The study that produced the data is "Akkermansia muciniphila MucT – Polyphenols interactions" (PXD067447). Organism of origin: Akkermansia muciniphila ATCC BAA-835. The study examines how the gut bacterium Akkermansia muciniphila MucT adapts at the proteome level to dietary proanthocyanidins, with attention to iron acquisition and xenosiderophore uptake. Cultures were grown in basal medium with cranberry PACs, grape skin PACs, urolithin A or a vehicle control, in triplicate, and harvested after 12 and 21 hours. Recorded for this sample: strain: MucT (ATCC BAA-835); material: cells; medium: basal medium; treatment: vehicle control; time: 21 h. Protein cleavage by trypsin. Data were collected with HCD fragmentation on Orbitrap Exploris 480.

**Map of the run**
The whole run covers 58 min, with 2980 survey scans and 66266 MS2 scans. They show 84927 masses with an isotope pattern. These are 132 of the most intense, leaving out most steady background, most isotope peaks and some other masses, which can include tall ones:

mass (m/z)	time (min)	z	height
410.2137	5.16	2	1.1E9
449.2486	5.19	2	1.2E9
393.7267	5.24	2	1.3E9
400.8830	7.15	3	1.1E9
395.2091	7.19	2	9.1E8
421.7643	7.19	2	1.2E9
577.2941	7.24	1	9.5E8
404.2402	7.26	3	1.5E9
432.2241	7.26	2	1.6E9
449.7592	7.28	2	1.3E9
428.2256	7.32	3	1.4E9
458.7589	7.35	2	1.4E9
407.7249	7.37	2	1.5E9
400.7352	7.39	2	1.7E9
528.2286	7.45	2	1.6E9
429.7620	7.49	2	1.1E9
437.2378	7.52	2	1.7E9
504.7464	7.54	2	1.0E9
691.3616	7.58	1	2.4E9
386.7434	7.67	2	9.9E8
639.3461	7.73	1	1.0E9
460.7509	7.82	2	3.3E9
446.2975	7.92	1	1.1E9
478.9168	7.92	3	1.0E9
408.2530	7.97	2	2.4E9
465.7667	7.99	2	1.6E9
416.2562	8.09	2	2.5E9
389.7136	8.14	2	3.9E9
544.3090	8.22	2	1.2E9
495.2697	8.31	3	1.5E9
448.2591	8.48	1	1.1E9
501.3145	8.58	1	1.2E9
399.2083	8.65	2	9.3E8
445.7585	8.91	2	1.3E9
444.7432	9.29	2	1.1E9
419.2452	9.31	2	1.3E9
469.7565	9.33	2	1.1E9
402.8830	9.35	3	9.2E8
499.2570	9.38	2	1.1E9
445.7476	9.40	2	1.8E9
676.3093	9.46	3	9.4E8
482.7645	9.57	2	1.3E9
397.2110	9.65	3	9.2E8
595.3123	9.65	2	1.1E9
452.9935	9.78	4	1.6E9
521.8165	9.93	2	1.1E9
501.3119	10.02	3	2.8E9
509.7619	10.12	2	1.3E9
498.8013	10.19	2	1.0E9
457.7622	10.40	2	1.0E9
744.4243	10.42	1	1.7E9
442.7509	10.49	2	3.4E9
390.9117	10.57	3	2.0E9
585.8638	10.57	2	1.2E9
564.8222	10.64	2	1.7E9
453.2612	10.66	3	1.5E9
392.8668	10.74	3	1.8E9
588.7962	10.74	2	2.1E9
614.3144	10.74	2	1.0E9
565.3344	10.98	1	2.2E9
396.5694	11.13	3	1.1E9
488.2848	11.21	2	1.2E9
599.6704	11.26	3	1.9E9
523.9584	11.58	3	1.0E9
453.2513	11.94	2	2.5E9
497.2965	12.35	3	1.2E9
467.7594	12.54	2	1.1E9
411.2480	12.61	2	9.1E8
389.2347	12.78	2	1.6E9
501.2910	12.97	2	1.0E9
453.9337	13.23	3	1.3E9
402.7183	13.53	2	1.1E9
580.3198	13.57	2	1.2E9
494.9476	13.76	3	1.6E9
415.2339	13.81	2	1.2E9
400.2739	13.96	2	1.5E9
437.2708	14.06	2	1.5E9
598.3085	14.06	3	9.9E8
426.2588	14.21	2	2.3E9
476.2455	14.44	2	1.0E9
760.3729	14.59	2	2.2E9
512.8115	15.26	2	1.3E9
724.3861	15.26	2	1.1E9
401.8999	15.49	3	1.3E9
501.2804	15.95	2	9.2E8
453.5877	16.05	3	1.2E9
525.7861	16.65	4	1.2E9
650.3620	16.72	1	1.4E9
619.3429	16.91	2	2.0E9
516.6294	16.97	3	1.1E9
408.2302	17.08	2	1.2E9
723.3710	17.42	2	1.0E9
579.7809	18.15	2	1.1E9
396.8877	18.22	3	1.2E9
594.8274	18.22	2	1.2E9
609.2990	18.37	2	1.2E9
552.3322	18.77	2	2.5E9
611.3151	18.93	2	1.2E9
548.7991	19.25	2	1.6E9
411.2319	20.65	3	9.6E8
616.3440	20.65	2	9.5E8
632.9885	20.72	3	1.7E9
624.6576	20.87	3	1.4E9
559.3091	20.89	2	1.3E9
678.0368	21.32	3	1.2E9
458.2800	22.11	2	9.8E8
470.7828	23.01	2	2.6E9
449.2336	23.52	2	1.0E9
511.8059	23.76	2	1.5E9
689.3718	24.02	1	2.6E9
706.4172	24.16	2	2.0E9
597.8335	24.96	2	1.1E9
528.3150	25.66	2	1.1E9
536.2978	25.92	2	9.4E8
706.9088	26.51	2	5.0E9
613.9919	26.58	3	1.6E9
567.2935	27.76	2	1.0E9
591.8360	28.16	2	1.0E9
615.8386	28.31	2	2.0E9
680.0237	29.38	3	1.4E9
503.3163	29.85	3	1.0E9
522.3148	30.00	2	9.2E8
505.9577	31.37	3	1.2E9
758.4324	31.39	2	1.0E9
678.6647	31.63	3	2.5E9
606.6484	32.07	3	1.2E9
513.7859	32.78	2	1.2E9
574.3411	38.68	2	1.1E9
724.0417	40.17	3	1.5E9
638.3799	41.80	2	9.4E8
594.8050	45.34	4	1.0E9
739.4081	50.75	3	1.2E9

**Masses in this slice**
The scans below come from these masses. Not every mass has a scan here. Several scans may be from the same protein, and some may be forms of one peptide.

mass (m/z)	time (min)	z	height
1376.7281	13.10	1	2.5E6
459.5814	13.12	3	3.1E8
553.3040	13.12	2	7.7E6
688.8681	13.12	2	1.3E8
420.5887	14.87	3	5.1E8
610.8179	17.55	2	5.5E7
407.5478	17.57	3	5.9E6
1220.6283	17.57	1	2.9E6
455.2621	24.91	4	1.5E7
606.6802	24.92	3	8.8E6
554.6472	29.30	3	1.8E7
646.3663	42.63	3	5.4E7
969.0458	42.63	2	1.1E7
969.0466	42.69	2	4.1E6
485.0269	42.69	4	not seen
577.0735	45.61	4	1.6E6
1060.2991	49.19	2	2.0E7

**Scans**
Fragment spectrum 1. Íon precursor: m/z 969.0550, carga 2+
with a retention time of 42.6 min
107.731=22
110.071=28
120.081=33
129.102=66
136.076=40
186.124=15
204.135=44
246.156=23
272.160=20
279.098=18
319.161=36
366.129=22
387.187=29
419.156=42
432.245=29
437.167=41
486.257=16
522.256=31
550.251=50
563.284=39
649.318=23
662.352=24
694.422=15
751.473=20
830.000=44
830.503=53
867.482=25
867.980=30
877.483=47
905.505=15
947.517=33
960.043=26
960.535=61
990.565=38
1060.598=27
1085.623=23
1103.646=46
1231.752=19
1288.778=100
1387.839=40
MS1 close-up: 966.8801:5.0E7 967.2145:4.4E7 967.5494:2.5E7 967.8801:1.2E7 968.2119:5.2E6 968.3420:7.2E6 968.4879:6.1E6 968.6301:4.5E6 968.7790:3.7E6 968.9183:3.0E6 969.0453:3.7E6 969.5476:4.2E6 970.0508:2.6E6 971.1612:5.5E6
Interpretation: YDSALVGKLISKVMLDGK, good, 90%
Peaks accounted for: 204.135 [y2 +GK], 319.161 [y3 +D], 432.245 [y4 +L], 563.284 [y5 +M], 662.352 [y6 +V], 877.483 [y8 +SK], 990.565 [y9 +I], 1103.646 [y10 +L], 1231.752 [y11 +K], 1288.778 [y12 +G], 1387.839 [y13 +V], 694.422 [y13^2+], 830.000 [y16^2+ +SAL], 279.098 [b2 +YD], 366.129 [b3 +S], 437.167 [b4 +A], 550.251 [b5 +L], 649.318 [b6 +V], 947.517 [b9 +GKL], 1060.598 [b10 +I], 867.482 [b16^2+], 129.102 [y1-H2O], 186.124 [y2-H2O], 419.156 [b4-H2O], 522.256 [a5], 960.043 [parent-H2O^2+], 960.535 [parent-NH3^2+], 272.160 [internal-SAL], 387.187 [internal-DSAL], 136.076 [Imm-Y], 830.503 [y16^2+ isotope], 867.980 [b16^2+ isotope]

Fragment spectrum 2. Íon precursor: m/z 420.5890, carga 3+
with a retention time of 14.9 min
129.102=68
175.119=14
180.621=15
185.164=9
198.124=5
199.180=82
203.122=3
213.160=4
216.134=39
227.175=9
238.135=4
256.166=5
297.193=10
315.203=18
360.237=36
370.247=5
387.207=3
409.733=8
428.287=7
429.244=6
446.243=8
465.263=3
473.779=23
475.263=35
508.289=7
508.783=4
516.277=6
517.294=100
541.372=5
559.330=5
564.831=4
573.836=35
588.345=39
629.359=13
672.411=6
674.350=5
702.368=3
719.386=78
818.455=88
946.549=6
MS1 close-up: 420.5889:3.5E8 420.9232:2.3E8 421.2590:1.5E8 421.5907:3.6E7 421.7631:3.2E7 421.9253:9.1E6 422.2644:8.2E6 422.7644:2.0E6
Interpretation: LISKVMLDGKR, firm, 99%
Peaks accounted for: 175.119 [y1 +R], 360.237 [y3 +GK], 180.621 [y3^2+], 475.263 [y4 +D], 238.135 [y4^2+], 588.345 [y5 +L], 719.386 [y6 +M], 818.455 [y7 +V], 409.733 [y7^2+], 946.549 [y8 +K], 473.779 [y8^2+], 517.294 [y9^2+ +S], 573.836 [y10^2+ +I], 227.175 [b2 +LI], 541.372 [b5 +SKV], 672.411 [b6 +M], 465.263 [y8-NH3^2+], 508.289 [y9-H2O^2+], 508.783 [y9-NH3^2+], 564.831 [y10-H2O^2+], 199.180 [a2], 198.124 [internal-SK-H2O], 216.134 [internal-SK], 297.193 [internal-SKV-H2O], 315.203 [internal-SKV], 428.287 [internal-ISKV], 446.243 [internal-SKVM]

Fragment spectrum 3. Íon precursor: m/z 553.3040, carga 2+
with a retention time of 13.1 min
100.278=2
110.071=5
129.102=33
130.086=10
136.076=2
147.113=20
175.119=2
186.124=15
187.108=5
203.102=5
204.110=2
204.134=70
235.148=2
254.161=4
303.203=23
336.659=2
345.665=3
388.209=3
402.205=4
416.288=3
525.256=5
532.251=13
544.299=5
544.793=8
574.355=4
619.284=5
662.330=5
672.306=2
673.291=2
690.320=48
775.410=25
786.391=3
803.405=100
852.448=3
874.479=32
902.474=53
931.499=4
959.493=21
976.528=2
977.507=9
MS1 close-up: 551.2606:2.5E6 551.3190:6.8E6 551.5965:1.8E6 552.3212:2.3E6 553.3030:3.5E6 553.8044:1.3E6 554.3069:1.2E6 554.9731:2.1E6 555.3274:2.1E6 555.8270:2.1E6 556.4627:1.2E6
Interpretation: PRYDSALVGK, firm, 99%
Peaks accounted for: 147.113 [y1 +K], 204.134 [y2 +G], 303.203 [y3 +V], 416.288 [y4 +L], 574.355 [y6 +SA], 852.448 [y8 +YD], 254.161 [b2 +PR], 532.251 [b4 +YD], 619.284 [b5 +S], 690.320 [b6 +A], 345.665 [b6^2+], 803.405 [b7 +L], 402.205 [b7^2+], 902.474 [b8 +V], 959.493 [b9 +G], 129.102 [y1-H2O], 130.086 [y1-NH3], 186.124 [y2-H2O], 187.108 [y2-NH3], 672.306 [b6-H2O], 673.291 [b6-NH3], 336.659 [b6-H2O^2+], 662.330 [a6], 775.410 [a7], 874.479 [a8], 931.499 [a9], 544.299 [parent-H2O^2+], 544.793 [parent-NH3^2+], 136.076 [Imm-Y]

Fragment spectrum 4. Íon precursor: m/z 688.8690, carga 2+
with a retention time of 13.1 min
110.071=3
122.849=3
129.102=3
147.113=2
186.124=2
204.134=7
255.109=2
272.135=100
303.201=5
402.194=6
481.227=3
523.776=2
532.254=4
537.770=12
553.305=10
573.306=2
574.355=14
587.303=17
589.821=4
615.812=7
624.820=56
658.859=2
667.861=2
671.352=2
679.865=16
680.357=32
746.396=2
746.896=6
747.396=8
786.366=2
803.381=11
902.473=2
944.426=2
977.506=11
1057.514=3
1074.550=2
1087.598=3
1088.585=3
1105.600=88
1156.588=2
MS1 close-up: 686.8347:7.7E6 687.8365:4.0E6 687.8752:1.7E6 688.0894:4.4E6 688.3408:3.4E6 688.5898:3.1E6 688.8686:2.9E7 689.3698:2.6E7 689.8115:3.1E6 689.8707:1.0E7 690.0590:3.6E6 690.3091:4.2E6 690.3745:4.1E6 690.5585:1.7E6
Relative to scan 3, this peptide measures about 271.13 Da heavier. The two peak together, so the shorter may have broken off the longer in the ion source. Shared peaks include scan 3's y1, y2, y3 and y6. Shifted by that mass, divided by the ion's charge: that scan's b4 to 803.381 (b6 here), b6^2+ to 481.227 (b8^2+ here), b7^2+ to 537.770 (b9^2+ here).
Interpretation: RDPRYDSALVGK, firm, 98%
Peaks accounted for: 147.113 [y1 +K], 204.134 [y2 +G], 303.201 [y3 +V], 574.355 [y6 +SAL], 1105.600 [y10], 553.305 [y10^2+], 272.135 [b2 +RD], 803.381 [b6], 402.194 [b6^2+], 481.227 [b8^2+ +SA], 537.770 [b9^2+ +L], 587.303 [b10^2+ +V], 615.812 [b11^2+ +G], 129.102 [y1-H2O], 186.124 [y2-H2O], 1087.598 [y10-H2O], 255.109 [b2-NH3], 944.426 [b8-NH3], 1057.514 [b9-NH3], 679.865 [parent-H2O^2+], 680.357 [parent-NH3^2+], 532.254 [internal-DPRY]

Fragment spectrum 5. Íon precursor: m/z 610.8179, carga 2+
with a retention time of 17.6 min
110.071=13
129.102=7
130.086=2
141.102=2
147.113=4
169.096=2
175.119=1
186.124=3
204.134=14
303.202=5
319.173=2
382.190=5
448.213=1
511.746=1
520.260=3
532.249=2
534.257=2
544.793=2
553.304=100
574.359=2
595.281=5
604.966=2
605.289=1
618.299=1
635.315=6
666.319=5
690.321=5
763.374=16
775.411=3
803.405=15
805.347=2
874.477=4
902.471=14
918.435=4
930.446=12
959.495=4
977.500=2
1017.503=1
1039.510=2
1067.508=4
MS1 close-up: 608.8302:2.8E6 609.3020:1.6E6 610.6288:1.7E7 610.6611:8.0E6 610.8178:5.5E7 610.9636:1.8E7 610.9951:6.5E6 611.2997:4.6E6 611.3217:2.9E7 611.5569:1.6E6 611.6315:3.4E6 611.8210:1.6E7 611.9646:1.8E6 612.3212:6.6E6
Relative to scan 3, this peptide measures about 115.03 Da heavier. The peaks in common include scan 3's y1, y2, y3 and y6. Shifted by that mass: that scan's b6 to 805.347 (b7 here), b7 to 918.435 (b8 here), b8 to 1017.503 (b9 here).
Interpretation: DPRYDSALVGK, firm, 99%
Peaks accounted for: 147.113 [y1 +K], 204.134 [y2 +G], 303.202 [y3 +V], 574.359 [y6 +SAL], 553.304 [y10^2+], 532.249 [b4], 805.347 [b7 +DSA], 918.435 [b8 +L], 1017.503 [b9 +V], 129.102 [y1-H2O], 130.086 [y1-NH3], 186.124 [y2-H2O], 544.793 [y10-NH3^2+], 690.321 [internal-PRYDSA]
Probable co-eluting peptide: TQIRDVCNHPAFEGSR/3 at m/z 610.63, with 175.119 [y1], 319.173 [y3], 448.213 [y4], 595.281 [y5], 666.319 [y6], 763.374 [y7], 930.446 [b8], 1067.508 [b9]

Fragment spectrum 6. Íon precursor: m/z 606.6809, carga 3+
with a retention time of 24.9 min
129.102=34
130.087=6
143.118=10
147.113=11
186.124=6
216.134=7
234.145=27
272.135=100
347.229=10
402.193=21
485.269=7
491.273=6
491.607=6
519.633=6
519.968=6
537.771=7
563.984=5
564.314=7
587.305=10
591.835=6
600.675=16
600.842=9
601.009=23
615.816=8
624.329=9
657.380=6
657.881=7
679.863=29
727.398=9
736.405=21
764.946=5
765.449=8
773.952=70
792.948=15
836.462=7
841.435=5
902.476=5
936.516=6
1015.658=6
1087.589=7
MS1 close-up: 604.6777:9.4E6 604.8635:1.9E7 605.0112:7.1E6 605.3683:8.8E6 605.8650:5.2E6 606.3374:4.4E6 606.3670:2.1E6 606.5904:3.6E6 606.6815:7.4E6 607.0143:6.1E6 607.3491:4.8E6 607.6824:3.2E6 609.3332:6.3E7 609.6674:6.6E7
Against scan 4, this peptide measures about 441.30 Da heavier. Shared peaks include scan 4's b2, b6^2+, b9^2+, b10^2+, b11^2+ and y1. Shifted by that mass, divided by the ion's charge: that scan's y6 to 1015.658 (y10 here), y10^2+ to 773.952 (y14^2+ here).
Interpretation: RDPRYDSALVGKLISK, firm, 99%
Peaks accounted for: 147.113 [y1 +K], 234.145 [y2 +S], 347.229 [y3 +I], 1015.658 [y10], 773.952 [y14^2+], 272.135 [b2 +RD], 402.193 [b6^2+], 537.771 [b9^2+ +SAL], 587.305 [b10^2+ +V], 615.816 [b11^2+ +G], 679.863 [b12^2+ +K], 736.405 [b13^2+ +L], 792.948 [b14^2+ +I], 836.462 [b15^2+ +S], 129.102 [y1-H2O], 130.087 [y1-NH3], 216.134 [y2-H2O], 764.946 [y14-H2O^2+], 727.398 [b13-H2O^2+], 600.675 [parent-H2O^3+], 601.009 [parent-NH3^3+], 186.124 [internal-GK], 765.449 [y14-H2O^2+ isotope]

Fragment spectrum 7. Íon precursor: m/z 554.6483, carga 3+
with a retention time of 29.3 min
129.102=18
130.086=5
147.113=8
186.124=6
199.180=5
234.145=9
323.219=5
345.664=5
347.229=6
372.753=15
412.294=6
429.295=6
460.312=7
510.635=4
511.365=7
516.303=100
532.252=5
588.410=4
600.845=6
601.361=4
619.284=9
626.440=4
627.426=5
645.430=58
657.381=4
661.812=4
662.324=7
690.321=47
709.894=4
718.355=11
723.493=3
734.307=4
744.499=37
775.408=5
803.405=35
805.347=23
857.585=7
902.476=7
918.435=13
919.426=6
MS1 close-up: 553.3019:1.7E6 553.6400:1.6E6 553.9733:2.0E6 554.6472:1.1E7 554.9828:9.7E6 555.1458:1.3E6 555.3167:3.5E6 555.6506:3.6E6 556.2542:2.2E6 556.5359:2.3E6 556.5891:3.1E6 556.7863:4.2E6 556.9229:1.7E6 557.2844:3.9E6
Compared with scan 6, the neutral mass is about 156.10 Da lighter. The peaks in common include scan 6's y1, y2 and y3.
Interpretation: DPRYDSALVGKLISK, firm, 98%
Peaks accounted for: 147.113 [y1 +K], 234.145 [y2 +S], 347.229 [y3 +I], 460.312 [y4 +L], 588.410 [y5 +K], 645.430 [y6 +G], 323.219 [y6^2+], 744.499 [y7 +V], 372.753 [y7^2+], 857.585 [y8 +L], 429.295 [y8^2+], 516.303 [y14^3+], 532.252 [b4], 734.307 [b6 +DS], 805.347 [b7 +A], 918.435 [b8 +L], 129.102 [y1-H2O], 130.086 [y1-NH3], 627.426 [y6-H2O], 186.124 [internal-GK], 412.294 [internal-GKLI], 619.284 [internal-PRYDS], 690.321 [internal-PRYDSA]

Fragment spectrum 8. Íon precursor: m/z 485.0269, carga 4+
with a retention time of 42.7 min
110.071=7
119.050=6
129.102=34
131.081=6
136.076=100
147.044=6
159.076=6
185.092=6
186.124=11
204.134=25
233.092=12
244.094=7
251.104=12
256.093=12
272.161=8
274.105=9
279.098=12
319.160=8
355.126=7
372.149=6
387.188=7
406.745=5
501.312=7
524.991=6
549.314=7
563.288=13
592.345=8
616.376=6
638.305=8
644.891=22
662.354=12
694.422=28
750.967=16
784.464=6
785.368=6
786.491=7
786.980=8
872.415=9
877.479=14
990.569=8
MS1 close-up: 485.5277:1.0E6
The same neutral mass as scan 1, in a different charge state and at about the same time. Shared peaks include that scan's b2, y2, y3, y5, y6, y8, y9 and y13^2+.
Interpretation: YDSALVGKLISKVMLDGK, firm, 99%
Peaks accounted for: 204.134 [y2 +GK], 319.160 [y3 +D], 563.288 [y5 +ML], 662.354 [y6 +V], 877.479 [y8 +SK], 990.569 [y9 +I], 616.376 [y11^2+ +KL], 644.891 [y12^2+ +G], 694.422 [y13^2+ +V], 750.967 [y14^2+ +L], 786.491 [y15^2+ +A], 279.098 [b2 +YD], 129.102 [y1-H2O], 186.124 [y2-H2O], 251.104 [a2], 131.081 [internal-SA-CO], 159.076 [internal-SA], 256.093 [internal-DSA-H2O], 272.161 [internal-SAL], 274.105 [internal-DSA], 387.188 [internal-DSAL], 136.076 [Imm-Y]

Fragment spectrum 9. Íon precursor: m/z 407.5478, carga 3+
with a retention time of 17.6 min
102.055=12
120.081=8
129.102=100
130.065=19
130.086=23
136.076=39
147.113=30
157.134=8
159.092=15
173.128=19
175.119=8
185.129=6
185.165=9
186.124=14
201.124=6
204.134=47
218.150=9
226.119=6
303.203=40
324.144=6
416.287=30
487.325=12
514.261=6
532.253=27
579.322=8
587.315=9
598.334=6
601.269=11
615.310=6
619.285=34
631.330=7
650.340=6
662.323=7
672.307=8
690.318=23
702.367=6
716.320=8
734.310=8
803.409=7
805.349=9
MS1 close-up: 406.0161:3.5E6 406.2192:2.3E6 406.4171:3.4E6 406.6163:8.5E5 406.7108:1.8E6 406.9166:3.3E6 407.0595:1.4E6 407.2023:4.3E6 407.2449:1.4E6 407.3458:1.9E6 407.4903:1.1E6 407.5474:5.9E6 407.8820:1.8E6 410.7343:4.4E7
Same neutral mass as scan 5, in a different charge state and at about the same time. Recurring here: scan 5's b4, b7, y1, y2 and y3.
Interpretation: DPRYDSALVGK, firm, 99%
Peaks accounted for: 147.113 [y1 +K], 204.134 [y2 +G], 303.203 [y3 +V], 416.287 [y4 +L], 487.325 [y5 +A], 532.253 [b4], 324.144 [b5^2+ +D], 734.310 [b6 +S], 805.349 [b7 +A], 129.102 [y1-H2O], 130.086 [y1-NH3], 186.124 [y2-H2O], 157.134 [internal-AL-CO], 185.129 [internal-AL], 619.285 [internal-PRYDS], 690.318 [internal-PRYDSA], 136.076 [Imm-Y]

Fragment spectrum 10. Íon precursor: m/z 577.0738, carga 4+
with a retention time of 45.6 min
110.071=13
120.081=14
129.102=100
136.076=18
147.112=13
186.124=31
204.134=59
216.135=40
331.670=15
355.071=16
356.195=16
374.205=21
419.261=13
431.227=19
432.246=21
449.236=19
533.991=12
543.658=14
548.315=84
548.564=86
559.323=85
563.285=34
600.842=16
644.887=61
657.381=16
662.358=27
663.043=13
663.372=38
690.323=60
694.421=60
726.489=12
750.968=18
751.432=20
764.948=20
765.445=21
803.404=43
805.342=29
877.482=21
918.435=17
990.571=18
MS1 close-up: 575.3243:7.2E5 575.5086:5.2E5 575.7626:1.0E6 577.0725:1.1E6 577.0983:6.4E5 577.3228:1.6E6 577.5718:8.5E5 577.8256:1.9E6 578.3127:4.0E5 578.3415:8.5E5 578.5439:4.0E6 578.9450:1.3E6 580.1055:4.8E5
Against scan 1, the neutral mass is about 368.17 Da heavier. The peaks in common include that scan's y2, y4, y5, y6, y8, y9 and y13^2+. Moved by the same mass: scan 1's b4 to 805.342 (b7 here), b5 to 918.435 (b8 here).
Interpretation: DPRYDSALVGKLISKVMLDGK, firm, 99%
Peaks accounted for: 147.112 [y1 +K], 204.134 [y2 +G], 432.246 [y4 +LD], 563.285 [y5 +M], 662.358 [y6 +V], 877.482 [y8 +SK], 990.571 [y9 +I], 644.887 [y12^2+ +GKL], 694.421 [y13^2+ +V], 750.968 [y14^2+ +L], 548.315 [y20^4+], 805.342 [b7], 918.435 [b8 +L], 663.043 [b18^3+], 129.102 [y1-H2O], 186.124 [y2-H2O], 690.323 [internal-PRYDSA], 136.076 [Imm-Y], 548.564 [y20^4+ isotope]

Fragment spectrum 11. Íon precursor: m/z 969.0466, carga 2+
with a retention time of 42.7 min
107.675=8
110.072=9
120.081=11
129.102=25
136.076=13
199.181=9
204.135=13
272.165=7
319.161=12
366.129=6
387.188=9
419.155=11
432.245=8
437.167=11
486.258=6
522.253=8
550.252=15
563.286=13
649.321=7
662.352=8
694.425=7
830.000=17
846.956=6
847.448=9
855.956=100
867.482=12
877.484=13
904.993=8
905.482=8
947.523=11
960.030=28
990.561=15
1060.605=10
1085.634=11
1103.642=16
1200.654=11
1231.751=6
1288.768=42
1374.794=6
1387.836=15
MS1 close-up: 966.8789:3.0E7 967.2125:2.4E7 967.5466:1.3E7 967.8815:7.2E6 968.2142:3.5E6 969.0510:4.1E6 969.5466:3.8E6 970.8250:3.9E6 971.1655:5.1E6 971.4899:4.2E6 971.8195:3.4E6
Same neutral mass as scan 8, at another charge and at about the same time. Recurring here: scan 8's y2, y3, y5, y6, y8, y9 and y13^2+.
Interpretation: YDSALVGKLISKVMLDGK, firm, 99%
Peaks accounted for: 204.135 [y2 +GK], 319.161 [y3 +D], 432.245 [y4 +L], 563.286 [y5 +M], 662.352 [y6 +V], 877.484 [y8 +SK], 990.561 [y9 +I], 1103.642 [y10 +L], 1231.751 [y11 +K], 1288.768 [y12 +G], 1387.836 [y13 +V], 694.425 [y13^2+], 830.000 [y16^2+ +SAL], 366.129 [b3 +YDS], 437.167 [b4 +A], 550.252 [b5 +L], 649.321 [b6 +V], 947.523 [b9 +GKL], 1060.605 [b10 +I], 1374.794 [b13 +SKV], 867.482 [b16^2+ +MLD], 129.102 [y1-H2O], 1085.634 [y10-H2O], 419.155 [b4-H2O], 522.253 [a5], 960.030 [parent-H2O^2+], 387.188 [internal-DSAL], 136.076 [Imm-Y]

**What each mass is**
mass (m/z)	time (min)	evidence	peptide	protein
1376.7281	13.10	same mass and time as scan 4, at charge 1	RDPRYDSALVGK	rpsG
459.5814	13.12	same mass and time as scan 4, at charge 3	RDPRYDSALVGK	rpsG
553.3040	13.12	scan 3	PRYDSALVGK	rpsG
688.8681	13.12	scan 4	RDPRYDSALVGK	rpsG
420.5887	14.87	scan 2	LISKVMLDGKR	rpsG
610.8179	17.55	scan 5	DPRYDSALVGK	rpsG
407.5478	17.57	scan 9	DPRYDSALVGK	rpsG
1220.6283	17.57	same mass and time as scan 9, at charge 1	DPRYDSALVGK	rpsG
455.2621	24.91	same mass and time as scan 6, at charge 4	RDPRYDSALVGKLISK	rpsG
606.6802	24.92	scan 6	RDPRYDSALVGKLISK	rpsG
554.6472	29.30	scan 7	DPRYDSALVGKLISK	rpsG
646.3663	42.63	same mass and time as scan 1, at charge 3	YDSALVGKLISKVMLDGK	rpsG
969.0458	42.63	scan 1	YDSALVGKLISKVMLDGK	rpsG
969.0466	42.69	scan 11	YDSALVGKLISKVMLDGK	rpsG
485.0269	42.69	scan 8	YDSALVGKLISKVMLDGK	rpsG
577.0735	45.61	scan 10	DPRYDSALVGKLISKVMLDGK	rpsG
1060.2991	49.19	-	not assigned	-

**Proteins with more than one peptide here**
- Scans 1, 2, 3, 4, 5, 6, 7, 8, 9, 10 and 11: 8 peptides of Small ribosomal subunit protein uS7 (rpsG, B2UMU3). These scans cover residues 14-36 of its 157 residues.